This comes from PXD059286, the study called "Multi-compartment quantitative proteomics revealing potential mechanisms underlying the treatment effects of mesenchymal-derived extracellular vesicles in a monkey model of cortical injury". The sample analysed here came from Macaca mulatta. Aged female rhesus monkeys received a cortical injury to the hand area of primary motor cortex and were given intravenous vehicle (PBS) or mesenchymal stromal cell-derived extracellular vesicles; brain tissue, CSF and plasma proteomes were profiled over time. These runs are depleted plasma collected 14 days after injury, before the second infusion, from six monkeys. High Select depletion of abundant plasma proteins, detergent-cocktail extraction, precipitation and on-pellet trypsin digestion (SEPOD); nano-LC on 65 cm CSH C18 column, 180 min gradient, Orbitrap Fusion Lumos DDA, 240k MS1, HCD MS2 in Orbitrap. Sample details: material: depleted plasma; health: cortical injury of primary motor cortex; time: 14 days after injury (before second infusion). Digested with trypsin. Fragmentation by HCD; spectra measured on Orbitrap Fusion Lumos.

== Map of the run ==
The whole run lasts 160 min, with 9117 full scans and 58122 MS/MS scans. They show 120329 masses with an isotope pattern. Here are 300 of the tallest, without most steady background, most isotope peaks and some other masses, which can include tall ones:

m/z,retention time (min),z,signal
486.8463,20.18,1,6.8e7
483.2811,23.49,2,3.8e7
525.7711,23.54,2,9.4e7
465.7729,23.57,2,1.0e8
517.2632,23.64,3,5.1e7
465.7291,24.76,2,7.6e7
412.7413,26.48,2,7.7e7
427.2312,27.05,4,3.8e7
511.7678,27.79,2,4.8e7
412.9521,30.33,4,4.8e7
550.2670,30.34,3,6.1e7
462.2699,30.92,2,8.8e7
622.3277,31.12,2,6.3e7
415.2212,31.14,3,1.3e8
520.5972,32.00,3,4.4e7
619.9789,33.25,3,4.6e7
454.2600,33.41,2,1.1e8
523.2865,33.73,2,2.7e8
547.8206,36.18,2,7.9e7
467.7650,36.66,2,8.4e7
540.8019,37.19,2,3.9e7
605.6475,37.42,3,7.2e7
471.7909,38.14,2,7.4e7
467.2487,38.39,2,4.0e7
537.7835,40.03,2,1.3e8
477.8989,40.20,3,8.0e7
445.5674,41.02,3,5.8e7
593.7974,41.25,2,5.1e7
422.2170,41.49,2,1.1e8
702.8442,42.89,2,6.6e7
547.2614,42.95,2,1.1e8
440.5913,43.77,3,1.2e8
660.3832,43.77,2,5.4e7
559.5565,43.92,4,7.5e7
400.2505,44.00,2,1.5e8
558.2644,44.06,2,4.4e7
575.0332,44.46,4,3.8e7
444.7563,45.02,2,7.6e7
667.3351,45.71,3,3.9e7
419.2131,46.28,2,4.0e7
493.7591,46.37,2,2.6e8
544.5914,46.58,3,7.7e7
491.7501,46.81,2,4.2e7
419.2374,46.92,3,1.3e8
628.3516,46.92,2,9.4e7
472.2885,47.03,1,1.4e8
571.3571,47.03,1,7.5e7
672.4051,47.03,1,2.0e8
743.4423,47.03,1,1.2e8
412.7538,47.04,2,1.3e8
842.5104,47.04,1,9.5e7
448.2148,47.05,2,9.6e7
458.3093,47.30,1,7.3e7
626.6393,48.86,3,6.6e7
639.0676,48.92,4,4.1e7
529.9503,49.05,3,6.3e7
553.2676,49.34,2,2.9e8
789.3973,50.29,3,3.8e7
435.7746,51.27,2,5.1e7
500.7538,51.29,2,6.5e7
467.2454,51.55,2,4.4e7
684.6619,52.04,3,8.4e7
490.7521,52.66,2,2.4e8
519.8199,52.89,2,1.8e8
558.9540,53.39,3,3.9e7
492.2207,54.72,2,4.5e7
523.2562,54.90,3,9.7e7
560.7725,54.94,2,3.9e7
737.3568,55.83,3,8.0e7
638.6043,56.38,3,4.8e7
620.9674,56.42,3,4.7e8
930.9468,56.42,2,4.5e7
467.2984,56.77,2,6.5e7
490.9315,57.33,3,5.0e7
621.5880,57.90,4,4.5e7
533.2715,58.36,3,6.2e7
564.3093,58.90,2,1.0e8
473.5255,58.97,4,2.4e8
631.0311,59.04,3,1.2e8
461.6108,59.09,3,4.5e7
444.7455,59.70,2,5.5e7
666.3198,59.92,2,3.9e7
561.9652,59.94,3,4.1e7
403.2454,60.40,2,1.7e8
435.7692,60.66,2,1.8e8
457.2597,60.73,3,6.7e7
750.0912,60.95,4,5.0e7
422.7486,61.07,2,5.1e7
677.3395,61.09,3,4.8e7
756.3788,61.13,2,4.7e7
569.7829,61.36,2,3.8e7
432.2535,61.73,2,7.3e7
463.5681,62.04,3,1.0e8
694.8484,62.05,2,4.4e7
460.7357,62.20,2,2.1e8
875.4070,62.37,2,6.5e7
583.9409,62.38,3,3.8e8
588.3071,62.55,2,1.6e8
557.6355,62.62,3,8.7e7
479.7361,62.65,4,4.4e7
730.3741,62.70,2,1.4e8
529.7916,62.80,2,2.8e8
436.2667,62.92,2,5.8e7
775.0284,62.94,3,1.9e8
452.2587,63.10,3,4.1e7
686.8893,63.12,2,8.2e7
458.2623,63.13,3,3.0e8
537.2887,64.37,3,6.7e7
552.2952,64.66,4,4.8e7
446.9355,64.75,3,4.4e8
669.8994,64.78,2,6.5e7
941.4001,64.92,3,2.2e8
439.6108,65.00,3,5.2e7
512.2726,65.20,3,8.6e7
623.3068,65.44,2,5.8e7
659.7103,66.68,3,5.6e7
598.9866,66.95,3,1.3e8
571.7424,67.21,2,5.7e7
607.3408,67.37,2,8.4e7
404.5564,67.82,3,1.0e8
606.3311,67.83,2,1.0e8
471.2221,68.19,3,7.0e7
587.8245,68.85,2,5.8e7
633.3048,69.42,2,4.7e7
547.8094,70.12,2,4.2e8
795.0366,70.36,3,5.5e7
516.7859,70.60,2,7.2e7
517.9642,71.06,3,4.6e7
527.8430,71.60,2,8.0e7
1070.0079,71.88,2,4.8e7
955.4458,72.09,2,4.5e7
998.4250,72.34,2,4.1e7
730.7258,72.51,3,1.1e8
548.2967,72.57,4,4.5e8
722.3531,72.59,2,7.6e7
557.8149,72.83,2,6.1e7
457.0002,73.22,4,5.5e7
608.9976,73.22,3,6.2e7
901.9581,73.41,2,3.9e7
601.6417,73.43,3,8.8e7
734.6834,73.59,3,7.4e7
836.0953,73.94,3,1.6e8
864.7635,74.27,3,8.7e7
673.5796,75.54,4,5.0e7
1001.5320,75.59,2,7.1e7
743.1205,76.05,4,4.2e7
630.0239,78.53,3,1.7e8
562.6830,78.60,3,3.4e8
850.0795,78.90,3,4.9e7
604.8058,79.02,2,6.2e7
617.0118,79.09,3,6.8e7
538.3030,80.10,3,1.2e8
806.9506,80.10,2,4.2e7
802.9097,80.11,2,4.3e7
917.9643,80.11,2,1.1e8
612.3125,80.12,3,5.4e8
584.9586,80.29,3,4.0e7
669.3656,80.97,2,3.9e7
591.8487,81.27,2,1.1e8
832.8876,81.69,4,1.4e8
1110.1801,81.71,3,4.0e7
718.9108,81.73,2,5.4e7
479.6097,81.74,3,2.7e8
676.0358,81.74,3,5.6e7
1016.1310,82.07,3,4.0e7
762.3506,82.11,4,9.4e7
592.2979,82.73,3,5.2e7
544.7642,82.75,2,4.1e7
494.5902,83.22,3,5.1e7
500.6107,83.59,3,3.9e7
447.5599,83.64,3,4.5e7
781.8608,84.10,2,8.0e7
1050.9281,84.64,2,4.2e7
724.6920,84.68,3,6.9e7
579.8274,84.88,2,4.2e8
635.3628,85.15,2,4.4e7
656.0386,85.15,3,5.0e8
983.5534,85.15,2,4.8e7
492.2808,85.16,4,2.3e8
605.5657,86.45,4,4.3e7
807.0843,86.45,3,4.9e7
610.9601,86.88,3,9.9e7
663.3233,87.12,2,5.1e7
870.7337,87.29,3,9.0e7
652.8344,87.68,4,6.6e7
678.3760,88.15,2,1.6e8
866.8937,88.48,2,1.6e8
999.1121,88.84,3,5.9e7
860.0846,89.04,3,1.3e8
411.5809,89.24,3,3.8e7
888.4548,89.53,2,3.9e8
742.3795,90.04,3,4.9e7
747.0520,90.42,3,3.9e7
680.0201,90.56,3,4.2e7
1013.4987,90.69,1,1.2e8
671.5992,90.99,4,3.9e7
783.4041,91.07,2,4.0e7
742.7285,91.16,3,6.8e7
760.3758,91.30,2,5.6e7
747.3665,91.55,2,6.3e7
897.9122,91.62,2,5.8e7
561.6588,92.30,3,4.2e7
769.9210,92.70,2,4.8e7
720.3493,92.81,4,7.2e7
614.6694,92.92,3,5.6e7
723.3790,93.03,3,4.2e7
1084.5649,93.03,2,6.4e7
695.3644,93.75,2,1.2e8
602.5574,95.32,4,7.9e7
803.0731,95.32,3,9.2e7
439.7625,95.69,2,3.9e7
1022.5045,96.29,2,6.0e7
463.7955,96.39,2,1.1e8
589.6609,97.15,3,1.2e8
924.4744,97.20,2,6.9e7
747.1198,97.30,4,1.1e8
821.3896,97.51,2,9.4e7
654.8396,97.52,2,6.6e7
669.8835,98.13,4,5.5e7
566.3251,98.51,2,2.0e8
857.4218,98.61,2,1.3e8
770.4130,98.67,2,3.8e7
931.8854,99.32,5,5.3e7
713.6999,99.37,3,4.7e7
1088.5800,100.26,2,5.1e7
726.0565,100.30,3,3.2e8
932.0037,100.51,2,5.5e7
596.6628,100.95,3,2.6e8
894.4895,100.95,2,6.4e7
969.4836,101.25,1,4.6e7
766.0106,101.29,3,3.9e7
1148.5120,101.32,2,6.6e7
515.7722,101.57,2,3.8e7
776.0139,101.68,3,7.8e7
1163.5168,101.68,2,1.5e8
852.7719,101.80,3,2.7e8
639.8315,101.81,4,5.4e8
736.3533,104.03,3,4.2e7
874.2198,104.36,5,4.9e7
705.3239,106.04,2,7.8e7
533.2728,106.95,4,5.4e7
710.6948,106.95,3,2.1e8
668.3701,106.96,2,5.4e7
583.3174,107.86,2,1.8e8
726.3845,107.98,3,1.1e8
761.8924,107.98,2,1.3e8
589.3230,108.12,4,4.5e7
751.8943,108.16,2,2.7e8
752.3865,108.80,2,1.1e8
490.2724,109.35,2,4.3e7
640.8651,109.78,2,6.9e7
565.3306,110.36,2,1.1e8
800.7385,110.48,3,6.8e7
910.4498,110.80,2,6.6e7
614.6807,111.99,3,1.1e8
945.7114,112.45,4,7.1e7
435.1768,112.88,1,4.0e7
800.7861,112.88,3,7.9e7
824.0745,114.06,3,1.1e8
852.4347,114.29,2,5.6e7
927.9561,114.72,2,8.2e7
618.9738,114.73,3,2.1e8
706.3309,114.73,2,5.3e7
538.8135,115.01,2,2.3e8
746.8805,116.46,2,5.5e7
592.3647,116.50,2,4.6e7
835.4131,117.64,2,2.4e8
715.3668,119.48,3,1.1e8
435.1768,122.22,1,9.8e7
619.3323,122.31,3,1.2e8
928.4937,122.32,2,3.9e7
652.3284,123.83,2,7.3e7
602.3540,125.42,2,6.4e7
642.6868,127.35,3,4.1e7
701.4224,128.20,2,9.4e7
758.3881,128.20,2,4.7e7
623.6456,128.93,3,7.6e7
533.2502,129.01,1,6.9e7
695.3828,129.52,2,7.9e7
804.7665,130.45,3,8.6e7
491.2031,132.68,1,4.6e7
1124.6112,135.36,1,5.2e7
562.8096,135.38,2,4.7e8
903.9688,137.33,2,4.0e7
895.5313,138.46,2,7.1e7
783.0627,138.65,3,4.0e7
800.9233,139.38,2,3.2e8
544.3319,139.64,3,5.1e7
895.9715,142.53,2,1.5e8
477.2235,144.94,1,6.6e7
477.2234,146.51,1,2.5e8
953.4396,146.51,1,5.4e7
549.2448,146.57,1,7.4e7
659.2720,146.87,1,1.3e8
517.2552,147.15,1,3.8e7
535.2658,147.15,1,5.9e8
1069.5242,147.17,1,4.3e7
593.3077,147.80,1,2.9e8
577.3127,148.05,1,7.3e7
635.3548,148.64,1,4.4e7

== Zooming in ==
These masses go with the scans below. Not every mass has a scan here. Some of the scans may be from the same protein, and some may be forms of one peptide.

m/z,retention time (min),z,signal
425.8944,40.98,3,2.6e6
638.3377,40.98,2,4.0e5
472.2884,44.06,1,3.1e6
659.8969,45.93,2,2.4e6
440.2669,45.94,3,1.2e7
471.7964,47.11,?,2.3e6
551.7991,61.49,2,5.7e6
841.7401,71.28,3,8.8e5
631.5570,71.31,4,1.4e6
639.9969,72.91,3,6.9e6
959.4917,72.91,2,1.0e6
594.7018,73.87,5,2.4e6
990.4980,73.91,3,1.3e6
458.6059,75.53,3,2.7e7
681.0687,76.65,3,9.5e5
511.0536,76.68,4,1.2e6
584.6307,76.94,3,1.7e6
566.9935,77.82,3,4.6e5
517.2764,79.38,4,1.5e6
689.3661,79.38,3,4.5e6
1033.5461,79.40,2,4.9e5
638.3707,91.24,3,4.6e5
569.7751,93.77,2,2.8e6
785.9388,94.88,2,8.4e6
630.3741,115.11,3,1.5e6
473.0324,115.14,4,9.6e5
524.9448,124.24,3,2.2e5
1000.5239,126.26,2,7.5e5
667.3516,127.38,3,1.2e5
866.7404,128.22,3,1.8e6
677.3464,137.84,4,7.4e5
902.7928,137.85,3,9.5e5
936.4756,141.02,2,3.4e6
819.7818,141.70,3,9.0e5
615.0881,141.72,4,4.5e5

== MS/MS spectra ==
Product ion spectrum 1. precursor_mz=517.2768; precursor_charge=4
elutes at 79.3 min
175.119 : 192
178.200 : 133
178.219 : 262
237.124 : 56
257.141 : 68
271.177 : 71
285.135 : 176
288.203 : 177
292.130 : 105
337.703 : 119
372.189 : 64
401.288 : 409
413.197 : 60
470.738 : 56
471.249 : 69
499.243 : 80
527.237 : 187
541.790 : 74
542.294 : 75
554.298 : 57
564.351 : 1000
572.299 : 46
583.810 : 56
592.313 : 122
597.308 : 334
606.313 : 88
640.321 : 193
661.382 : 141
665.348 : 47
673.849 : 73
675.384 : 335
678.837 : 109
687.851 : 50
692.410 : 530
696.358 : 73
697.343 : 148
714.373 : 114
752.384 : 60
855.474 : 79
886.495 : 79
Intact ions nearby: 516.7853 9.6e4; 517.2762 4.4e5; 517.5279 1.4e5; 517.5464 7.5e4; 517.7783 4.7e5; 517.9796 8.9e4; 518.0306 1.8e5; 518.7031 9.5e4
Annotation:
- 175.12: y1 +R
- 288.20: y2 +I
- 401.29: y3 +L
- 564.35: y4 +Y
- 692.41: y5 +Q
- 855.47: y6 +Y
- 285.14: b2 +HF
- 413.20: b3 +Q
- 527.24: b4 +N
- 640.32: b5 +L
- 697.34: b6 +G
- 470.74: b8^2 +KD
- 499.24: b9^2 +G
- 606.31: b11^2 +LT
- 687.85: b12^2 +Y
- 271.18: y2-NH3
- 675.38: y5-NH3
- 597.31: b11-H2O^2
- 678.84: b12-H2O^2
- 257.14: a2
- 292.13: YQ internal
Likeliest peptide: HFQNLGKDGLTYQYLIR
Probability: 99%
From: Alpha-albumin (EGK_15801, G7MT38)

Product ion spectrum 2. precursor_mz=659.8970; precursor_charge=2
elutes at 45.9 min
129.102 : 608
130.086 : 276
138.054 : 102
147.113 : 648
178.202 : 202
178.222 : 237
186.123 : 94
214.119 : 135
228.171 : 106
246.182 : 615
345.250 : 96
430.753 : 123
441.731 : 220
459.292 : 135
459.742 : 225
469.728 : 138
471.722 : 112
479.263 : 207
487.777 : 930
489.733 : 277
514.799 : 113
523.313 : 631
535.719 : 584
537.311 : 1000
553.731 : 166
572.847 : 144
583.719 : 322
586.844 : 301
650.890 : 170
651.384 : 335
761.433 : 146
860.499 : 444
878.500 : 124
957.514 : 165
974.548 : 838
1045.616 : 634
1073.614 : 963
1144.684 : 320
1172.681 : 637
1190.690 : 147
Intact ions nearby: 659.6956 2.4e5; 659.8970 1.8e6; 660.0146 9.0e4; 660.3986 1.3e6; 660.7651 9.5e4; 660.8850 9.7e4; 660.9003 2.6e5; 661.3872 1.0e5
Annotation:
- 147.11: y1 +K
- 246.18: y2 +V
- 345.25: y3 +V
- 459.29: y4 +N
- 1190.69: y10
- 761.43: b6
- 860.50: b7 +V
- 430.75: b7^2
- 974.55: b8 +N
- 487.78: b8^2
- 1073.61: b9 +V
- 537.31: b9^2
- 1172.68: b10 +V
- 586.84: b10^2
- 129.10: y1-H2O
- 130.09: y1-NH3
- 228.17: y2-H2O
- 957.51: b8-NH3
- 479.26: b8-NH3^2
- 1045.62: a9
- 1144.68: a10
- 650.89: prec-H2O^2
- 651.38: prec-NH3^2
- 186.12: VN-CO internal
- 214.12: VN internal
Likeliest peptide: KTDRFLVNVVK
Probability: 99%
From: Alpha-albumin (EGK_15801, G7MT38)

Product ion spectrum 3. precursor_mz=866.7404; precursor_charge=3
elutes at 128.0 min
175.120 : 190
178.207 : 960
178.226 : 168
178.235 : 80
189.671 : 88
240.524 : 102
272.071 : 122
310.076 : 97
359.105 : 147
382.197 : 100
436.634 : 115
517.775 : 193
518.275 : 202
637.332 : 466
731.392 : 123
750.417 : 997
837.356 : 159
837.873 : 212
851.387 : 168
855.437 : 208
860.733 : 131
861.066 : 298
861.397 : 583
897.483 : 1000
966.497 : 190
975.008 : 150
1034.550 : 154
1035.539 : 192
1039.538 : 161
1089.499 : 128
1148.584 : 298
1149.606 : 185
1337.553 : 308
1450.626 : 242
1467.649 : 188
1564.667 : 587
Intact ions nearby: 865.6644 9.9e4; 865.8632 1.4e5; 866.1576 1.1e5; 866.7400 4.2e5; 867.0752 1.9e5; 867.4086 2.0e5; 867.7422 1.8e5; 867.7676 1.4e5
Annotation:
- 175.12: y1 +R
- 637.33: y5
- 750.42: y6 +L
- 897.48: y7 +F
- 1034.55: y8 +H
- 517.78: y8^2
- 1148.58: y9 +N
- 731.39: y12^2 +SLL
- 272.07: b2 +C[Carbamidomethyl]Q[Ammonia-loss]
- 359.11: b3 +S
- 1337.55: b11
- 1450.63: b12 +L
- 1564.67: b13 +N
- 860.73: prec-H2O^3
- 861.07: prec-NH3^3
- 518.28: y8^2 M+1
- 861.40: prec-NH3^3 M+1
Likeliest peptide: C[Carbamidomethyl]Q[Ammonia-loss]SYESNRESLLNHFLYEVAR
Probability: 65%
Alternative assignments: C[Carbamidomethyl]QSYESN[Ammonia-loss]RESLLNHFLYEVAR (confidence 5%); something else (confidence 30%)
From: Alpha-albumin (EGK_15801, G7MT38), if the peptide is right

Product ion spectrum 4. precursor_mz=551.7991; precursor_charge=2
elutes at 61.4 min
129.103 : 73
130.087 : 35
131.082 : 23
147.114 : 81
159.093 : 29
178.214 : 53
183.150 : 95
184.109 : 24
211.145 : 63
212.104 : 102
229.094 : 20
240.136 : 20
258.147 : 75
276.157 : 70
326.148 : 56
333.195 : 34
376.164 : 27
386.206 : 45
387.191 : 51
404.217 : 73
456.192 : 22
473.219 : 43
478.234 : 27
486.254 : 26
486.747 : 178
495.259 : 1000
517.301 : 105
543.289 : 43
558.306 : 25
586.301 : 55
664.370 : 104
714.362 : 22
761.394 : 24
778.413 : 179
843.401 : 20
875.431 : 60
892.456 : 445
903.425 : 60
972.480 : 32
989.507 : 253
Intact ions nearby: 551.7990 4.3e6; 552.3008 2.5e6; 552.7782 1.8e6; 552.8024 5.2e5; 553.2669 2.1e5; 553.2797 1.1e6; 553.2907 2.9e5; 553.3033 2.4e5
Annotation:
- 147.11: y1 +K
- 276.16: y2 +E
- 404.22: y3 +Q
- 517.30: y4 +L
- 664.37: y5 +F
- 778.41: y6 +N
- 892.46: y7 +N
- 989.51: y8 +P
- 495.26: y8^2
- 211.15: b2 +LP
- 586.30: b5 +NNF
- 129.10: y1-H2O
- 130.09: y1-NH3
- 258.15: y2-H2O
- 386.21: y3-H2O
- 387.19: y3-NH3
- 761.39: y6-NH3
- 875.43: y7-NH3
- 972.48: y8-NH3
- 486.25: y8-H2O^2
- 486.75: y8-NH3^2
- 183.15: a2
- 558.31: a5
- 543.29: prec-NH3^2
- 184.11: PN-CO internal
- 212.10: PN internal
- 229.09: NN internal
- 326.15: PNN internal
- 376.16: NNF internal
- 473.22: PNNF internal
- 714.36: PNNFLQ internal
Likeliest peptide: LPNNFLQEK
Probability: 99%
From: Alpha-albumin (EGK_15801, G7MT38)

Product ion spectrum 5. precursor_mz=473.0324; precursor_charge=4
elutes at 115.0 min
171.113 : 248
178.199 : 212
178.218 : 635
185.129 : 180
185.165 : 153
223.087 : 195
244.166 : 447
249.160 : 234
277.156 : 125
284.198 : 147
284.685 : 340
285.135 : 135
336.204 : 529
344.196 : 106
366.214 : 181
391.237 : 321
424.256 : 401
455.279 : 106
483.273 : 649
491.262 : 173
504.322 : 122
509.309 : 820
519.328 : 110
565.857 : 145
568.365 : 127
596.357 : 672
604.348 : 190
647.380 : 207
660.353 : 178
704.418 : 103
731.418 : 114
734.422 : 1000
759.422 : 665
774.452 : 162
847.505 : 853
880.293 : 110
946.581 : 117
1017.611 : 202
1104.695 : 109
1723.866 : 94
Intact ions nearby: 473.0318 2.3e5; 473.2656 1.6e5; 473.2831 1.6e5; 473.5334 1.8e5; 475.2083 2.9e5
Annotation:
- 244.17: y2 +PK
- 391.24: y3 +F
- 519.33: y4 +K
- 734.42: y6 +SQ
- 847.51: y7 +L
- 424.26: y7^2
- 946.58: y8 +V
- 1017.61: y9 +A
- 509.31: y9^2
- 565.86: y10^2 +I
- 336.20: b3 +VVH
- 483.27: b4 +F
- 596.36: b5 +I
- 759.42: b6 +Y
- 455.28: a4
- 568.37: a5
- 171.11: AV internal
- 185.13: IA internal
- 249.16: IY-CO internal
- 277.16: IY internal
- 284.20: IAV internal
- 285.14: HF internal
- 344.20: SQK internal
- 491.26: SQKF internal
Likeliest peptide: VVHFIYIAVLSQKFPK
Probability: 99%
From: Alpha-albumin (EGK_15801, G7MT38)

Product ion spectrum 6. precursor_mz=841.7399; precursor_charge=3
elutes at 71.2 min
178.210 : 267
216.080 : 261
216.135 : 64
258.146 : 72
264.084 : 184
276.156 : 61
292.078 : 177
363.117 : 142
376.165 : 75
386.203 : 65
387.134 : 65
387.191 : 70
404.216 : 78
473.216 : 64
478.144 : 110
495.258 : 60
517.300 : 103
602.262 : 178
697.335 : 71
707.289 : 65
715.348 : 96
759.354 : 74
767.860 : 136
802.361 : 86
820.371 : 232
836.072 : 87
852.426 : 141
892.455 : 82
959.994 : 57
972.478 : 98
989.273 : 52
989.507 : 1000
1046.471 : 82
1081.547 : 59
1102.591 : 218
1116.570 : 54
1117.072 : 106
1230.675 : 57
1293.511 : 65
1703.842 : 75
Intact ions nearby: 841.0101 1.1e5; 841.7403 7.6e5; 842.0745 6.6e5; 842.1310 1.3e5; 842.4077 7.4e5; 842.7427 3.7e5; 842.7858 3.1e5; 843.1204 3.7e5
Against scan 4, this peptide measures about 1420.61 Da heavier. Recurring here: scan 4's y2, y3, y4, y7, y8 and y8^2.
Annotation:
- 276.16: y2 +EK
- 404.22: y3 +Q
- 517.30: y4 +L
- 892.46: y7 +NNF
- 989.51: y8 +P
- 495.26: y8^2
- 1102.59: y9 +L
- 1230.68: y10 +K
- 1703.84: y14
- 852.43: y14^2
- 1116.57: y19^2
- 292.08: b2 +C[Carbamidomethyl]M
- 363.12: b3 +A
- 478.14: b4 +D
- 707.29: b6 +KT
- 820.37: b7 +L
- 1046.47: b9 +PE
- 767.86: b13^2
- 258.15: y2-H2O
- 386.20: y3-H2O
- 387.19: y3-NH3
- 972.48: y8-NH3
- 802.36: b7-H2O
- 759.35: b13-NH3^2
- 264.08: a2
- 836.07: prec-NH3^3
- 216.14: SK internal
- 376.17: C[Carbamidomethyl]SK internal
- 387.13: PEC[Carbamidomethyl] internal
- 473.22: PNNF internal
- 602.26: PEC[Carbamidomethyl]SK internal
- 715.35: PEC[Carbamidomethyl]SKL internal
- 1117.07: y19^2 M+1
Likeliest peptide: C[Carbamidomethyl]MADKTLPEC[Carbamidomethyl]SKLPNNFLQEK
Probability: 99%
From: Alpha-albumin (EGK_15801, G7MT38)

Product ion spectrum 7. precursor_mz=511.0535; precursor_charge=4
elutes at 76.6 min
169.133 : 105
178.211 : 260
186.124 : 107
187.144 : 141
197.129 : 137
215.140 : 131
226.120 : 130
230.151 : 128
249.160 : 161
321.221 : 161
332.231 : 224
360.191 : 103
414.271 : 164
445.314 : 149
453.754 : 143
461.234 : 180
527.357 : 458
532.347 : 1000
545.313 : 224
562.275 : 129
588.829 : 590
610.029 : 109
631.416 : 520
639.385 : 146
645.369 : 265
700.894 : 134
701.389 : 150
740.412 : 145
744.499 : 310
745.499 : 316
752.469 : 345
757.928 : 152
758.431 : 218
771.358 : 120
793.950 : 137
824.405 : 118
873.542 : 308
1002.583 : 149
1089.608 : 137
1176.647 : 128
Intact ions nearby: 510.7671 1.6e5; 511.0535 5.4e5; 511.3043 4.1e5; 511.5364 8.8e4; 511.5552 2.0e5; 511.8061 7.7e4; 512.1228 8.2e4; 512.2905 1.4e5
Annotation:
- 332.23: y3 +GKK
- 445.31: y4 +L
- 532.35: y5 +S
- 631.42: y6 +V
- 744.50: y7 +L
- 873.54: y8 +E
- 1002.58: y9 +E
- 545.31: y10^2 +S
- 1176.65: y11 +S
- 588.83: y11^2
- 645.37: y12^2 +L
- 757.93: y14^2 +PQ
- 215.14: b2 +LT
- 527.36: b5 +KIA
- 752.47: b7 +PQ
- 700.89: y13-NH3^2
- 197.13: b2-H2O
- 187.14: a2
- 186.12: GK internal
- 226.12: PQ internal
- 230.15: TK internal
- 414.27: TKIA internal
- 701.39: y13-NH3^2 M+1
- 758.43: y14^2 M+1
Likeliest peptide: LTKIAPQLSSEELVSLGKK
Probability: 99%
From: Alpha-albumin (EGK_15801, G7MT38)

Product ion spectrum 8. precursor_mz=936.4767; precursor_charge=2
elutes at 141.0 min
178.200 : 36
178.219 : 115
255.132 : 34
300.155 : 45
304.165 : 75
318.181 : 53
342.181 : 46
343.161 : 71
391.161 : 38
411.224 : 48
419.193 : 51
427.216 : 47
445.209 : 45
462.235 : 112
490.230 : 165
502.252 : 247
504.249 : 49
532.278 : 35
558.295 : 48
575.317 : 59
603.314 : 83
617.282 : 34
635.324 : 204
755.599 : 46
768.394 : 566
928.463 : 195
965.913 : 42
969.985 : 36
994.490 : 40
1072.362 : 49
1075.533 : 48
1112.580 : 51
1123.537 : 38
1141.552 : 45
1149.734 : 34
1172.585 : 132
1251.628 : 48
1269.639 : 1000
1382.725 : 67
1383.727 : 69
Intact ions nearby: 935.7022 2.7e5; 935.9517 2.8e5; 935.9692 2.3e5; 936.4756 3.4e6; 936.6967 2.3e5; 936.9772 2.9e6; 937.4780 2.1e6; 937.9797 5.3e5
Annotation:
- 502.25: y4
- 617.28: y5 +D
- 928.46: y8 +PTL
- 1075.53: y9 +F
- 1172.59: y10 +P
- 1269.64: y11 +P
- 635.32: y11^2
- 1382.73: y12 +L
- 343.16: b4
- 490.23: b5 +F
- 603.31: b6 +L
- 1251.63: y11-H2O
- 462.24: a5
- 575.32: a6
- 304.17: VGF internal
- 318.18: GFL internal
- 342.18: PPF internal
- 419.19: DVGF internal
- 1383.73: y12 M+1
Likeliest peptide: ADVGFLPPFPTLDPEEK
Probability: 99%
From: Alpha-albumin (EGK_15801, G7MT38)

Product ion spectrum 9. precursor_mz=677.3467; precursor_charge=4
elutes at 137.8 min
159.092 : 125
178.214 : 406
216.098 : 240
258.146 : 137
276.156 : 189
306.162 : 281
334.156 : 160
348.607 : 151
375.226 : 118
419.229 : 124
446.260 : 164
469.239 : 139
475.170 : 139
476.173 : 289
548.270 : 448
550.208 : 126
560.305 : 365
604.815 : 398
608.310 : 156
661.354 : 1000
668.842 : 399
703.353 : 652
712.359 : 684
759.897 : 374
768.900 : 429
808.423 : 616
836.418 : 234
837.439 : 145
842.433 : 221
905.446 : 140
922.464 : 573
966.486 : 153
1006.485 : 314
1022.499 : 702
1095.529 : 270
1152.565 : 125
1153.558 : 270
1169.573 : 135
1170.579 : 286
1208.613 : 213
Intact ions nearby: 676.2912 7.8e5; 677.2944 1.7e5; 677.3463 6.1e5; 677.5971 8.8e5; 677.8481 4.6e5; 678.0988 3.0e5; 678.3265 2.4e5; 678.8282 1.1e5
Annotation:
- 276.16: y2 +EK
- 375.23: y3 +V
- 446.26: y4 +A
- 560.31: y5 +N
- 661.35: y6 +T
- 808.42: y7 +F
- 922.46: y8 +N
- 1170.58: y10 +FT
- 837.44: b7
- 419.23: b7^2
- 966.49: b8 +E
- 1095.53: b9 +E
- 548.27: b9^2
- 1208.61: b10 +L
- 604.82: b10^2
- 668.84: b11^2 +Q
- 712.36: b12^2 +S
- 768.90: b13^2 +L
- 842.43: b14^2 +F
- 258.15: y2-H2O
- 905.45: y8-NH3
- 1006.49: y9-NH3
- 1152.57: y10-H2O
- 1153.56: y10-NH3
- 703.35: b12-H2O^2
- 759.90: b13-H2O^2
- 216.10: QS internal
- 475.17: TDEE internal
Likeliest peptide: LKHELTDEELQSLFTNFTNAVEK
Probability: 99%
From: Alpha-albumin (EGK_15801, G7MT38)
Further peaks fit a co-eluting peptide: WFWDLATGTMK, charge 2, m/z 678.33; its peaks: b2 334.16, y6 608.31, y8 836.42, y9 1022.50, y10 1169.57

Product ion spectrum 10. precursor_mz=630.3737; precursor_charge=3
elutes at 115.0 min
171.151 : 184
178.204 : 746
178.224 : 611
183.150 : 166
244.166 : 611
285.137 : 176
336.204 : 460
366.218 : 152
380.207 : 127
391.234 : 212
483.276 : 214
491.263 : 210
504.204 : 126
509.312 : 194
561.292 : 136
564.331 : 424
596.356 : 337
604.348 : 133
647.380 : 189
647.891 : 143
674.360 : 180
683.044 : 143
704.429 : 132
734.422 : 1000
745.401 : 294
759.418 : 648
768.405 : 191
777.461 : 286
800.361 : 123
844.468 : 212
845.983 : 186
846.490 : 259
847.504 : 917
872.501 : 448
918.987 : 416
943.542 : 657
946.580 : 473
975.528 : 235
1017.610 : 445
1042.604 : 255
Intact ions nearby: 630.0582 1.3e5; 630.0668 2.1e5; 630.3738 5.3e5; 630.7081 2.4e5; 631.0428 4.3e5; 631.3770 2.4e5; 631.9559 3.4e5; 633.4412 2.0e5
Same neutral mass as scan 5, in a different charge state and at about the same time. Recurring here: scan 5's b6, y2, y3, y6, y7, y8, y9 and y9^2.
Annotation:
- 244.17: y2 +PK
- 391.23: y3 +F
- 647.38: y5 +QK
- 734.42: y6 +S
- 847.50: y7 +L
- 946.58: y8 +V
- 1017.61: y9 +A
- 509.31: y9^2
- 777.46: y13^2
- 845.98: y14^2 +H
- 564.33: y14^3
- 336.20: b3 +VVH
- 483.28: b4 +F
- 596.36: b5 +I
- 759.42: b6 +Y
- 380.21: b6^2
- 872.50: b7 +I
- 943.54: b8 +A
- 1042.60: b9 +V
- 171.15: a2
- 285.14: HF internal
- 491.26: SQKF internal
- 846.49: y14^2 M+1
Likeliest peptide: VVHFIYIAVLSQKFPK
Probability: 99%
From: Alpha-albumin (EGK_15801, G7MT38)

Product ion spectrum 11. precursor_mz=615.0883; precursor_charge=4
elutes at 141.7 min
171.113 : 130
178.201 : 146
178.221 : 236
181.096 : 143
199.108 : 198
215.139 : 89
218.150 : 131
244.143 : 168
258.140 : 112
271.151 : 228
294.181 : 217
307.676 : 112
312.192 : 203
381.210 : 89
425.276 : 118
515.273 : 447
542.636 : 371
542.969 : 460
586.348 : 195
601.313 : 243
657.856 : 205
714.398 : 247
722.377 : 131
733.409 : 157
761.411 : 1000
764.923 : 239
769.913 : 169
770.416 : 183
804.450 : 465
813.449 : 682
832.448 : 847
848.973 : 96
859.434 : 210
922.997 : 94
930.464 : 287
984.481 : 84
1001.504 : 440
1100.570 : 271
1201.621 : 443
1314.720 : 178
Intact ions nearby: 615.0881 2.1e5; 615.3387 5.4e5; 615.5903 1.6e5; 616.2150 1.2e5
Annotation:
- 218.15: y2 +AK
- 722.38: y6
- 859.43: y7 +H
- 930.46: y8 +A
- 1001.50: y9 +A
- 1100.57: y10 +V
- 1201.62: y11 +T
- 601.31: y11^2
- 1314.72: y12 +L
- 657.86: y12^2
- 714.40: y13^2 +L
- 764.92: y14^2 +T
- 813.45: y15^2 +P
- 542.64: y15^3
- 848.97: y16^2 +A
- 271.15: b2 +RN
- 515.27: b4 +PF
- 258.14: b4^2
- 307.68: b5^2 +V
- 761.41: b6 +F
- 381.21: b6^2
- 832.45: b7 +A
- 984.48: y9-NH3
- 804.45: y15-H2O^2
- 171.11: VA internal
- 181.10: PT-H2O internal
- 199.11: PT internal
- 215.14: TL internal
- 294.18: PTL-H2O internal
- 312.19: PTL internal
- 425.28: PTLL internal
- 542.97: y15^3 M+1
Likeliest peptide: RNPFVFAPTLLTVAAHFEEVAK
Probability: 99%
From: Alpha-albumin (EGK_15801, G7MT38)

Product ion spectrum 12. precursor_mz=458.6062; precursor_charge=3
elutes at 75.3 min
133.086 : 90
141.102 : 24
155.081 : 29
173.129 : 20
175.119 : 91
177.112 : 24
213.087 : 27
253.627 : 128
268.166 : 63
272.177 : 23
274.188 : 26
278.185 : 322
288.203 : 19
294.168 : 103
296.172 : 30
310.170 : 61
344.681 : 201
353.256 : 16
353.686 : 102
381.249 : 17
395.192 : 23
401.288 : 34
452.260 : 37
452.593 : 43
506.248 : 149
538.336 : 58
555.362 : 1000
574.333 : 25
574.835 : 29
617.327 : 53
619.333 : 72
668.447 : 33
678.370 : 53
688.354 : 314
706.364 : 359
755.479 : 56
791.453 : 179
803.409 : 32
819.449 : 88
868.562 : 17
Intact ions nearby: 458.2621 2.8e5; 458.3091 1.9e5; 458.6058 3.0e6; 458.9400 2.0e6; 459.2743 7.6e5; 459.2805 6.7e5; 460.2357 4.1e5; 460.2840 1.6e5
Annotation:
- 175.12: y1 +R
- 288.20: y2 +L
- 401.29: y3 +L
- 555.36: y5 +PG
- 278.19: y5^2
- 668.45: y6 +I
- 755.48: y7 +S
- 868.56: y8 +L
- 294.17: b2 +RH
- 506.25: b4 +PD
- 253.63: b4^2
- 619.33: b5 +L
- 310.17: b5^2
- 706.36: b6 +S
- 353.69: b6^2
- 819.45: b7 +I
- 538.34: y5-NH3
- 688.35: b6-H2O
- 344.68: b6-H2O^2
- 678.37: a6
- 791.45: a7
- 155.08: PG internal
- 213.09: PD internal
- 268.17: IPG internal
- 381.25: IPGL internal
Likeliest peptide: RHPDLSIPGLLR
Probability: 99%
From: Alpha-albumin (EGK_15801, G7MT38)

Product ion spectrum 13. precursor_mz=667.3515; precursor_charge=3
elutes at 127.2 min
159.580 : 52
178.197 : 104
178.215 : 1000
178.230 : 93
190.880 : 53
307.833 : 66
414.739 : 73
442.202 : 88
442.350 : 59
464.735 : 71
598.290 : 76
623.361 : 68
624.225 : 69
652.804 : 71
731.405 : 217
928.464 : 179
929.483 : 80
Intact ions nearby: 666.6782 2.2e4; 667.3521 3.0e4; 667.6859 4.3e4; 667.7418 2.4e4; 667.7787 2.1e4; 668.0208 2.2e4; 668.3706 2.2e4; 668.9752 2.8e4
Annotation:
- 928.46: y8
- 464.74: y8^2
- 731.41: b7
- 414.74: b8^2 +P
Likeliest peptide: KADVGFLPPFPTLDPEEK
Probability: 60%
Alternative assignments: something else (confidence 40%)
From: Alpha-albumin (EGK_15801, G7MT38), if the peptide is right

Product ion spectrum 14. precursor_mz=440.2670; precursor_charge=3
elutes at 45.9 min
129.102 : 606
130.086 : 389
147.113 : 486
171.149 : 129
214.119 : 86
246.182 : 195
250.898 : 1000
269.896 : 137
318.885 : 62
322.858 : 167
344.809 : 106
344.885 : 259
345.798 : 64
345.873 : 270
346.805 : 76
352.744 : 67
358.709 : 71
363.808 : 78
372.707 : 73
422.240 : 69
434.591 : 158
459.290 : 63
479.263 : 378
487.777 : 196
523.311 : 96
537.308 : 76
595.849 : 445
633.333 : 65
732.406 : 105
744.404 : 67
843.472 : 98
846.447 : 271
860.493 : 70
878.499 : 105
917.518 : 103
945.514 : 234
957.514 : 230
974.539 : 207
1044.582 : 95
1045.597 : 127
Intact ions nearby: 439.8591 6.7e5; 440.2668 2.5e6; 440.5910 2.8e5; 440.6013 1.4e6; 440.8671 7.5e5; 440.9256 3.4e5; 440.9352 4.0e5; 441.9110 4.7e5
Same neutral mass as scan 2, in a different charge state and at about the same time. Shared peaks include that scan's b7, b8, b8^2, b9^2, y1, y2 and y4.
Annotation:
- 147.11: y1 +K
- 246.18: y2 +V
- 459.29: y4 +NV
- 595.85: y10^2
- 860.49: b7
- 974.54: b8 +N
- 487.78: b8^2
- 537.31: b9^2 +V
- 129.10: y1-H2O
- 130.09: y1-NH3
- 744.40: b6-NH3
- 372.71: b6-NH3^2
- 843.47: b7-NH3
- 422.24: b7-NH3^2
- 957.51: b8-NH3
- 479.26: b8-NH3^2
- 434.59: prec-NH3^3
- 214.12: VN internal
Likeliest peptide: KTDRFLVNVVK
Probability: 99%
From: Alpha-albumin (EGK_15801, G7MT38)

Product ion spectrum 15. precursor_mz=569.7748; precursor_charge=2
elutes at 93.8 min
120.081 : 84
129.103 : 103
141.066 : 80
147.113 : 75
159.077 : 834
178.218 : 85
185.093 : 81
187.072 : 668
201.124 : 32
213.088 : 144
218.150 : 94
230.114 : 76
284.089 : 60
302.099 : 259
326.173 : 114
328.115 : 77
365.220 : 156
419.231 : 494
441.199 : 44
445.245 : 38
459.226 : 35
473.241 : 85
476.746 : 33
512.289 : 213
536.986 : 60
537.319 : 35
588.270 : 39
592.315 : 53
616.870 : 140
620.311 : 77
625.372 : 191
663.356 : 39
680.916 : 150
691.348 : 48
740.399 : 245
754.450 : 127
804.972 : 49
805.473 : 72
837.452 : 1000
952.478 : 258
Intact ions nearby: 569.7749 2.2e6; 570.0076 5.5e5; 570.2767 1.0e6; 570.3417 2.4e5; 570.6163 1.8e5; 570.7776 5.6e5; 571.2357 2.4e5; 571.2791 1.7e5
Annotation:
- 147.11: y1 +K
- 218.15: y2 +A
- 365.22: y3 +F
- 512.29: y4 +F
- 625.37: y5 +I
- 740.40: y6 +D
- 837.45: y7 +P
- 419.23: y7^2
- 952.48: y8 +D
- 476.75: y8^2
- 187.07: b2 +DA
- 302.10: b3 +D
- 129.10: y1-H2O
- 201.12: y2-NH3
- 284.09: b3-H2O
- 159.08: a2
- 185.09: DP-CO internal
- 213.09: DP internal
- 326.17: PDI internal
- 328.12: DPD internal
- 441.20: DPDI internal
- 473.24: PDIF internal
- 620.31: PDIFF internal
- 691.35: PDIFFA internal
- 120.08: imm F
Likeliest peptide: DADPDIFFAK
Probability: 99%
From: Alpha-albumin (EGK_15801, G7MT38)

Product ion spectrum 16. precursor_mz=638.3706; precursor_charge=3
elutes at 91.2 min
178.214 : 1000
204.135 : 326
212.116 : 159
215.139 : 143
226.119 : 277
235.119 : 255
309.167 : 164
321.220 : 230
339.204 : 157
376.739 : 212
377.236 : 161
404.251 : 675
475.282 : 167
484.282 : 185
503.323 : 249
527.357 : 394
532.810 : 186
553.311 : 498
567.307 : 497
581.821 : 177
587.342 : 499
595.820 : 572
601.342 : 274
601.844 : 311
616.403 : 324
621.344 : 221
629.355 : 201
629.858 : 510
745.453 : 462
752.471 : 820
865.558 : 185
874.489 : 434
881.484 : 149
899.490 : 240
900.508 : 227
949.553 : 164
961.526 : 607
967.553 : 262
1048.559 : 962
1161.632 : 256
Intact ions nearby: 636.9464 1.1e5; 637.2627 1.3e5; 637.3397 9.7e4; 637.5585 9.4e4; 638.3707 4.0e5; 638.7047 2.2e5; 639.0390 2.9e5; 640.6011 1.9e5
Relative to scan 7, the neutral mass is about 128.09 Da lighter. Shared peaks include scan 7's b2, b5 and b7. Moved by the same mass: scan 7's y3 to 204.14 (y2 here), y5 to 404.25 (y4 here), y6 to 503.32 (y5 here), y7 to 616.40 (y6 here), y8 to 745.45 (y7 here).
Annotation:
- 204.14: y2 +GK
- 404.25: y4 +SL
- 503.32: y5 +V
- 616.40: y6 +L
- 745.45: y7 +E
- 874.49: y8 +E
- 961.53: y9 +S
- 1048.56: y10 +S
- 1161.63: y11 +L
- 900.51: y17^2
- 215.14: b2 +LT
- 527.36: b5 +KIA
- 752.47: b7 +PQ
- 376.74: b7^2
- 865.56: b8 +L
- 226.12: PQ internal
- 339.20: PQL internal
Likeliest peptide: LTKIAPQLSSEELVSLGK
Probability: 99%
From: Alpha-albumin (EGK_15801, G7MT38)

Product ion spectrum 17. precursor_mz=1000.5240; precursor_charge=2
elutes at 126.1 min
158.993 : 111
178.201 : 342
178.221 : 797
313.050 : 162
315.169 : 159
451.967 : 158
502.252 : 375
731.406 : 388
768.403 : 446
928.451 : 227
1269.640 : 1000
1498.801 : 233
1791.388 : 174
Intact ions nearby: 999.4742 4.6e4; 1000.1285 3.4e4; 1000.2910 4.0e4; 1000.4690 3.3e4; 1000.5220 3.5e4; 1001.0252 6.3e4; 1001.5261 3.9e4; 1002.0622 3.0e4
Against scan 8, the neutral mass is about 128.09 Da heavier. Recurring here: that scan's y4, y8 and y11. Shifted by that mass: scan 8's b6 to 731.41 (b7 here).
Annotation:
- 502.25: y4
- 928.45: y8
- 1269.64: y11 +PPF
- 315.17: b3 +KAD
- 731.41: b7
- 1498.80: b14
Likeliest peptide: KADVGFLPPFPTLDPEEK
Probability: 60%
Alternative assignments: something else (confidence 40%)
From: Alpha-albumin (EGK_15801, G7MT38), if the peptide is right

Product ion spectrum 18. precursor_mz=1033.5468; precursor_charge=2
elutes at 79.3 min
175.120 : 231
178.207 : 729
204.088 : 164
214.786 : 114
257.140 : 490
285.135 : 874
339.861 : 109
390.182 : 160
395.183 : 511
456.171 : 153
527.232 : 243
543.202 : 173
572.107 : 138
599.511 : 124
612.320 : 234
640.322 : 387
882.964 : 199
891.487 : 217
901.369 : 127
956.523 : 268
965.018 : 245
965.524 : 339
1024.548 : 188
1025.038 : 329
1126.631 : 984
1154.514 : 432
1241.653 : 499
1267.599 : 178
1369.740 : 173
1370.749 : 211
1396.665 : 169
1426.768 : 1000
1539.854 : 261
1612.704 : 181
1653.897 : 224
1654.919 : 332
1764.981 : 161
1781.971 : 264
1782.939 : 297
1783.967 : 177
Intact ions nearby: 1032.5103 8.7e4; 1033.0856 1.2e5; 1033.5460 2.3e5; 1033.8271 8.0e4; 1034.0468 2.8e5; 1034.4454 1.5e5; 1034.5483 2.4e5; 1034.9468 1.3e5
Same neutral mass as scan 1, in a different charge state and at about the same time. Recurring here: that scan's b2, b4, b5 and y1.
Annotation:
- 175.12: y1 +R
- 956.52: y7
- 1126.63: y9 +GL
- 1241.65: y10 +D
- 1369.74: y11 +K
- 1426.77: y12 +G
- 1539.85: y13 +L
- 1653.90: y14 +N
- 1781.97: y15 +Q
- 891.49: y15^2
- 965.02: y16^2 +F
- 285.14: b2 +HF
- 527.23: b4 +QN
- 640.32: b5 +L
- 612.32: y10-H2O^2
- 882.96: y15-NH3^2
- 395.18: b3-H2O
- 257.14: a2
- 1024.55: prec-H2O^2
- 1025.04: prec-NH3^2
- 965.52: y16^2 M+1
- 1370.75: y11 M+1
Likeliest peptide: HFQNLGKDGLTYQYLIR
Probability: 99%
From: Alpha-albumin (EGK_15801, G7MT38)

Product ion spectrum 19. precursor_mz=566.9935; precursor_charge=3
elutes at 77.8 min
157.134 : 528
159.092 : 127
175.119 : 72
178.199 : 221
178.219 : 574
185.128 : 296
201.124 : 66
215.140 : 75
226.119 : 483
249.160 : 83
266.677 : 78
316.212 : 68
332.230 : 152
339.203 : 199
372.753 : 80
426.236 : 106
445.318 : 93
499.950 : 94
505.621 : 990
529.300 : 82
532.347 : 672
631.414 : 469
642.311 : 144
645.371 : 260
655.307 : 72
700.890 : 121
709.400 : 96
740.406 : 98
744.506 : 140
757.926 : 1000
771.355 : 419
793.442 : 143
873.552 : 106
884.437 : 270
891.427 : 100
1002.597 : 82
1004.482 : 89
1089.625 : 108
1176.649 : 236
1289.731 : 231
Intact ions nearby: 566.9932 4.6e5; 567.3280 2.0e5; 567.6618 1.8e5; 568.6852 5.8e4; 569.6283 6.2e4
Relative to scan 7, this peptide measures about 342.23 Da lighter. Shared peaks include scan 7's y5, y6, y7, y8, y9, y11, y12^2 and y14^2. Moved by the same mass: scan 7's b5 to 185.13 (b2 here).
Annotation:
- 332.23: y3 +GKK
- 445.32: y4 +L
- 532.35: y5 +S
- 266.68: y5^2
- 631.41: y6 +V
- 316.21: y6^2
- 744.51: y7 +L
- 372.75: y7^2
- 873.55: y8 +E
- 1002.60: y9 +E
- 1089.63: y10 +S
- 1176.65: y11 +S
- 1289.73: y12 +L
- 645.37: y12^2
- 709.40: y13^2 +Q
- 757.93: y14^2 +P
- 505.62: y14^3
- 793.44: y15^2 +A
- 529.30: y15^3
- 185.13: b2 +IA
- 700.89: y13-NH3^2
- 157.13: a2
- 201.12: LS internal
- 226.12: PQ internal
- 339.20: PQL internal
- 426.24: PQLS internal
- 642.31: PQLSSE internal
Likeliest peptide: IAPQLSSEELVSLGKK
Probability: 99%
From: Alpha-albumin (EGK_15801, G7MT38)

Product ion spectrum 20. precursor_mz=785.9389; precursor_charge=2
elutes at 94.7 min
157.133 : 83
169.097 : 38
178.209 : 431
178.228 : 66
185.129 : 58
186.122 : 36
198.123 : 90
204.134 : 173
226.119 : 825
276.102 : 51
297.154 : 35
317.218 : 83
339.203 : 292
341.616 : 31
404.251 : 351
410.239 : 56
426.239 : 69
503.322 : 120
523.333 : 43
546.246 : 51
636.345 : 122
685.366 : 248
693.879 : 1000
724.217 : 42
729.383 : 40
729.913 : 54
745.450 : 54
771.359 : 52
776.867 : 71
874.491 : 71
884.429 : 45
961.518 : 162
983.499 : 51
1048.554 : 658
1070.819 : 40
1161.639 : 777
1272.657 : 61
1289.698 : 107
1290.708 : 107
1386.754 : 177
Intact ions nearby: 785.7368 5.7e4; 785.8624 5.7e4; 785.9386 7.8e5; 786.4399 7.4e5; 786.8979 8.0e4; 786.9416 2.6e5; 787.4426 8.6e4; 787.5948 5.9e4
Against scan 19, the neutral mass is about 128.10 Da lighter. The peaks in common include scan 19's b2. Moved by the same mass: that scan's y3 to 204.13 (y2 here), y4 to 317.22 (y3 here), y5 to 404.25 (y4 here), y6 to 503.32 (y5 here), y8 to 745.45 (y7 here).
Annotation:
- 204.13: y2 +GK
- 317.22: y3 +L
- 404.25: y4 +S
- 503.32: y5 +V
- 745.45: y7 +EL
- 874.49: y8 +E
- 961.52: y9 +S
- 1048.55: y10 +S
- 1161.64: y11 +L
- 1289.70: y12 +Q
- 1386.75: y13 +P
- 693.88: y13^2
- 185.13: b2 +IA
- 410.24: b4 +PQ
- 186.12: y2-H2O
- 1272.66: y12-NH3
- 636.35: y12-H2O^2
- 685.37: y13-NH3^2
- 157.13: a2
- 169.10: AP internal
- 198.12: PQ-CO internal
- 226.12: PQ internal
- 297.15: APQ internal
- 339.20: PQL internal
- 426.24: PQLS internal
- 1290.71: y12 M+1
Likeliest peptide: IAPQLSSEELVSLGK
Probability: 99%
From: Alpha-albumin (EGK_15801, G7MT38)

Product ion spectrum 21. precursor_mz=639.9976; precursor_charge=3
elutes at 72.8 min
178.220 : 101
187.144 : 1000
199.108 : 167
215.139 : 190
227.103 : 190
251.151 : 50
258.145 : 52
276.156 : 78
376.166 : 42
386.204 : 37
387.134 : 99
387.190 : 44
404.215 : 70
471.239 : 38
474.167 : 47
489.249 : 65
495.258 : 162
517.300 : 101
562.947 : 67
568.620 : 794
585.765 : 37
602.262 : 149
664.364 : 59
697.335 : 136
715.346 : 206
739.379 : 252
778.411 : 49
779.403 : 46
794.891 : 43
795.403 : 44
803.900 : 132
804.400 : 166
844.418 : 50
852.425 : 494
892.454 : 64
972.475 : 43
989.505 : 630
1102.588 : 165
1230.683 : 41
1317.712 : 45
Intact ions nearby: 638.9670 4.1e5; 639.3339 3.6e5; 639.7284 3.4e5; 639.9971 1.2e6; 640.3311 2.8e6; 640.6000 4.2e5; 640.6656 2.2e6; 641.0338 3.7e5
Relative to scan 6, the neutral mass is about 605.23 Da lighter. Recurring here: that scan's y3, y4, y7, y8, y8^2, y9, y10 and y14^2. Shifted by that mass: that scan's b7 to 215.14 (b2 here).
Annotation:
- 276.16: y2 +EK
- 404.22: y3 +Q
- 517.30: y4 +L
- 664.36: y5 +F
- 778.41: y6 +N
- 892.45: y7 +N
- 989.51: y8 +P
- 495.26: y8^2
- 1102.59: y9 +L
- 1230.68: y10 +K
- 1317.71: y11 +S
- 739.38: y12^2 +C[Carbamidomethyl]
- 803.90: y13^2 +E
- 852.43: y14^2 +P
- 568.62: y14^3
- 215.14: b2 +TL
- 258.15: y2-H2O
- 386.20: y3-H2O
- 387.19: y3-NH3
- 972.48: y8-NH3
- 794.89: y13-H2O^2
- 187.14: a2
- 199.11: PE-CO internal
- 227.10: PE internal
- 376.17: C[Carbamidomethyl]SK internal
- 387.13: PEC[Carbamidomethyl] internal
- 474.17: PEC[Carbamidomethyl]S internal
- 489.25: C[Carbamidomethyl]SKL internal
- 602.26: PEC[Carbamidomethyl]SK internal
- 715.35: PEC[Carbamidomethyl]SKL internal
- 804.40: y13^2 M+1
Likeliest peptide: TLPEC[Carbamidomethyl]SKLPNNFLQEK
Probability: 99%
From: Alpha-albumin (EGK_15801, G7MT38)

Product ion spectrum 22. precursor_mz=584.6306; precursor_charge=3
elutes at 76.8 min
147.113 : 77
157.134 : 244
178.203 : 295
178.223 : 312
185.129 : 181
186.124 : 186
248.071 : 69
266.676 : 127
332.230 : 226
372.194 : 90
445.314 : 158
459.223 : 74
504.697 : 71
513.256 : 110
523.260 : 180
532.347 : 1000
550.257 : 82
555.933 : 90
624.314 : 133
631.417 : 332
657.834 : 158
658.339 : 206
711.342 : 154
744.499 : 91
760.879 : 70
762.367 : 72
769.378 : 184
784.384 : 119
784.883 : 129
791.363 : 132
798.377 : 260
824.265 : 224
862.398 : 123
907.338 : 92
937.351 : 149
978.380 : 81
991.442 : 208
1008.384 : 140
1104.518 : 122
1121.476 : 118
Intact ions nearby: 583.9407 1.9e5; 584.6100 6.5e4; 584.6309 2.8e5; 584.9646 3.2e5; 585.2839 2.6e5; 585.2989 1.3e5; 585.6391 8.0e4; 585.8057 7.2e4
Annotation:
- 147.11: y1 +K
- 332.23: y3 +GK
- 445.31: y4 +L
- 532.35: y5 +S
- 266.68: y5^2
- 631.42: y6 +V
- 744.50: y7 +L
- 784.38: y14^2
- 523.26: y14^3
- 185.13: b2 +IA
- 1008.38: b9
- 1121.48: b10 +L
- 157.13: a2
- 186.12: GK internal
- 784.88: y14^2 M+1
Likeliest peptide: IAPQLSSEELVSLGKK, carrying an iron(III) ion in place of three protons (+52.911 Da) at an undetermined site
Probability: 40%
Alternative assignments: something else (confidence 60%)
From: Alpha-albumin (EGK_15801, G7MT38), if the peptide is right

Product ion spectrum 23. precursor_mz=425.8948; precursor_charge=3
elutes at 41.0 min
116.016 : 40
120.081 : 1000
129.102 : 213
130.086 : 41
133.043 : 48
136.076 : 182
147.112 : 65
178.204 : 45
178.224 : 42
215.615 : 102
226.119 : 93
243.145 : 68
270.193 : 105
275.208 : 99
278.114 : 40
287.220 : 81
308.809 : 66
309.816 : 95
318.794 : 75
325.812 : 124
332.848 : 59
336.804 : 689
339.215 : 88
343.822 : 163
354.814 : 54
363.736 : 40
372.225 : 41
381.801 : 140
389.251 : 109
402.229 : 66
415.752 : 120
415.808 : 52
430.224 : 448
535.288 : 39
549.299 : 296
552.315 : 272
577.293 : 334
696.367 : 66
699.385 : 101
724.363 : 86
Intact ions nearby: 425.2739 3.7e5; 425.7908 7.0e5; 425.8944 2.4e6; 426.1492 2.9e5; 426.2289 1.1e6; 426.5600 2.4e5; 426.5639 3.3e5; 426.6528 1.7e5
Annotation:
- 147.11: y1 +K
- 275.21: y2 +K
- 389.25: y3 +N
- 552.32: y4 +Y
- 699.39: y5 +F
- 270.19: b2 +RL
- 430.22: b3 +C[Carbamidomethyl]
- 215.62: b3^2
- 577.29: b4 +F
- 724.36: b5 +F
- 129.10: y1-H2O
- 130.09: y1-NH3
- 372.23: y3-NH3
- 535.29: y4-NH3
- 402.23: a3
- 549.30: a4
- 696.37: a5
- 243.15: NK internal
- 278.11: YN internal
- 120.08: imm F
- 133.04: imm C(cam)
- 136.08: imm Y
Likeliest peptide: RLC[Carbamidomethyl]FFYNKK
Probability: 99%
From: Alpha-albumin (EGK_15801, G7MT38)

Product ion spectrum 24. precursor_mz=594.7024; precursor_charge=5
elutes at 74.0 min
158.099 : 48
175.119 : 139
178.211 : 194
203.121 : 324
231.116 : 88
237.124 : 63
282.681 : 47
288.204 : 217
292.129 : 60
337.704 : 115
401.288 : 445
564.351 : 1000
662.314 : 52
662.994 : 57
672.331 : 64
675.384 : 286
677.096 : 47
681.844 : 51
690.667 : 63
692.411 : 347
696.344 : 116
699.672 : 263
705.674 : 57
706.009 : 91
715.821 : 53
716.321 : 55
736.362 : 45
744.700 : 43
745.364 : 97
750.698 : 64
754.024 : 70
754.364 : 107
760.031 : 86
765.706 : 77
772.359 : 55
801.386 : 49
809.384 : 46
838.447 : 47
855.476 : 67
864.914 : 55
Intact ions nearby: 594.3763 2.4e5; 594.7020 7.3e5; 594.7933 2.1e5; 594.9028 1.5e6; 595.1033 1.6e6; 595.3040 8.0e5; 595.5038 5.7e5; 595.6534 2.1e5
Compared with scan 1, the neutral mass is about 903.40 Da heavier. Recurring here: that scan's y1, y2, y3, y4, y5 and y6.
Annotation:
- 175.12: y1 +R
- 288.20: y2 +I
- 401.29: y3 +L
- 564.35: y4 +Y
- 282.68: y4^2
- 692.41: y5 +Q
- 855.48: y6 +Y
- 231.12: b2 +MV
- 715.82: b11^2
- 772.36: b12^2 +L
- 864.91: b14^2 +GK
- 705.67: b18^3
- 760.03: b19^3 +Y
- 675.38: y5-NH3
- 838.45: y6-NH3
- 203.12: a2
- 292.13: YQ internal
- 706.01: b18^3 M+1
- 716.32: b11^2 M+1
Likeliest peptide: MVQQEC[Carbamidomethyl]KHFQNLGKDGLTYQYLIR
Probability: 90%
From: Alpha-albumin (EGK_15801, G7MT38)

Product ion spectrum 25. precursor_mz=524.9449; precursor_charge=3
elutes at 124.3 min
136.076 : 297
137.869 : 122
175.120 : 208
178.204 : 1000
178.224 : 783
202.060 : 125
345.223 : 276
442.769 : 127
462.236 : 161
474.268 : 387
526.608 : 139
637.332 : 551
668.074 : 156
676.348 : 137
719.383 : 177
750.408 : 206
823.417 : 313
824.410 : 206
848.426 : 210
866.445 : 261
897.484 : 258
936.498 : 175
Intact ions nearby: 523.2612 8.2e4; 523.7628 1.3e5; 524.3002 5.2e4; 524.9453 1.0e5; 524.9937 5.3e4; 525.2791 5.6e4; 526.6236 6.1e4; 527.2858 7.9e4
Annotation:
- 175.12: y1 +R
- 345.22: y3 +VA
- 474.27: y4 +E
- 637.33: y5 +Y
- 750.41: y6 +L
- 897.48: y7 +F
- 676.35: b6
- 823.42: b7 +F
- 936.50: b8 +L
- 136.08: imm Y
Likeliest peptide: [Glu->pyro-Glu]-ESLLNHFLYEVAR
Probability: 60%
Alternative assignments: something else (confidence 40%)
From: Alpha-albumin (EGK_15801, G7MT38), if the peptide is right

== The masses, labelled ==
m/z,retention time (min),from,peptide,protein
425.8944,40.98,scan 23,RLC[Carbamidomethyl]FFYNKK,Alpha-albumin (G7MT38)
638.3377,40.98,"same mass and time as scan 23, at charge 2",RLC[Carbamidomethyl]FFYNKK,Alpha-albumin (G7MT38)
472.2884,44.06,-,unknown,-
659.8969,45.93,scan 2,KTDRFLVNVVK,Alpha-albumin (G7MT38)
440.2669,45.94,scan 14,KTDRFLVNVVK,Alpha-albumin (G7MT38)
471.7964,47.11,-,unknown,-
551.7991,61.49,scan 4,LPNNFLQEK,Alpha-albumin (G7MT38)
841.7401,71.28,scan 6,C[Carbamidomethyl]MADKTLPEC[Carbamidomethyl]SKLPNNFLQEK,Alpha-albumin (G7MT38)
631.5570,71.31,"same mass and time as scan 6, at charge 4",C[Carbamidomethyl]MADKTLPEC[Carbamidomethyl]SKLPNNFLQEK,Alpha-albumin (G7MT38)
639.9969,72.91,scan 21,TLPEC[Carbamidomethyl]SKLPNNFLQEK,Alpha-albumin (G7MT38)
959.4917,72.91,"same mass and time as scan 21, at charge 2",TLPEC[Carbamidomethyl]SKLPNNFLQEK,Alpha-albumin (G7MT38)
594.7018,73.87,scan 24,MVQQEC[Carbamidomethyl]KHFQNLGKDGLTYQYLIR,Alpha-albumin (G7MT38)
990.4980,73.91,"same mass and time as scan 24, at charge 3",MVQQEC[Carbamidomethyl]KHFQNLGKDGLTYQYLIR,Alpha-albumin (G7MT38)
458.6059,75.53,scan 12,RHPDLSIPGLLR,Alpha-albumin (G7MT38)
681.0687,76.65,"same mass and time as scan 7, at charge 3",LTKIAPQLSSEELVSLGKK,Alpha-albumin (G7MT38)
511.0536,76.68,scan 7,LTKIAPQLSSEELVSLGKK,Alpha-albumin (G7MT38)
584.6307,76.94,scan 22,"IAPQLSSEELVSLGKK and an iron(III) ion in place of three protons (+52.911 Da), position not fixed by the fragments (only a guess)","Alpha-albumin (G7MT38), if the peptide is right"
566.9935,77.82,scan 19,IAPQLSSEELVSLGKK,Alpha-albumin (G7MT38)
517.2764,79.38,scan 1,HFQNLGKDGLTYQYLIR,Alpha-albumin (G7MT38)
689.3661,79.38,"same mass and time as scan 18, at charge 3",HFQNLGKDGLTYQYLIR,Alpha-albumin (G7MT38)
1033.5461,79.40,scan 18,HFQNLGKDGLTYQYLIR,Alpha-albumin (G7MT38)
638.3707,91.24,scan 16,LTKIAPQLSSEELVSLGK,Alpha-albumin (G7MT38)
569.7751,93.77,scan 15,DADPDIFFAK,Alpha-albumin (G7MT38)
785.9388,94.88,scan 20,IAPQLSSEELVSLGK,Alpha-albumin (G7MT38)
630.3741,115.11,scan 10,VVHFIYIAVLSQKFPK,Alpha-albumin (G7MT38)
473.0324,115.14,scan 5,VVHFIYIAVLSQKFPK,Alpha-albumin (G7MT38)
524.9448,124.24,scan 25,[Glu->pyro-Glu]-ESLLNHFLYEVAR (uncertain),"Alpha-albumin (G7MT38), if the peptide is right"
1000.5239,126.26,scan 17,KADVGFLPPFPTLDPEEK (uncertain),"Alpha-albumin (G7MT38), if the peptide is right"
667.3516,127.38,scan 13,KADVGFLPPFPTLDPEEK (uncertain),"Alpha-albumin (G7MT38), if the peptide is right"
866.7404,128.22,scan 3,C[Carbamidomethyl]Q[Ammonia-loss]SYESNRESLLNHFLYEVAR (uncertain),"Alpha-albumin (G7MT38), if the peptide is right"
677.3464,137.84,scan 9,LKHELTDEELQSLFTNFTNAVEK,Alpha-albumin (G7MT38)
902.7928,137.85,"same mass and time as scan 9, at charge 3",LKHELTDEELQSLFTNFTNAVEK,Alpha-albumin (G7MT38)
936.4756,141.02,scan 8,ADVGFLPPFPTLDPEEK,Alpha-albumin (G7MT38)
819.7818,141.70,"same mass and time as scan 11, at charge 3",RNPFVFAPTLLTVAAHFEEVAK,Alpha-albumin (G7MT38)
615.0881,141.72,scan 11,RNPFVFAPTLLTVAAHFEEVAK,Alpha-albumin (G7MT38)

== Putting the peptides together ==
- Scans 1, 2, 4, 5, 6, 7, 8, 9, 10, 11, 12, 14, 15, 16, 18, 19, 20, 21, 23 and 24: 17 peptides of Alpha-albumin (EGK_15801, G7MT38). These scans cover residues 74-94, 119-144, 166-187, 231-246, 341-350, 358-369, 408-450 and 543-576 of its 596 residues. Scans 3, 13, 17, 22 and 25 may belong here too.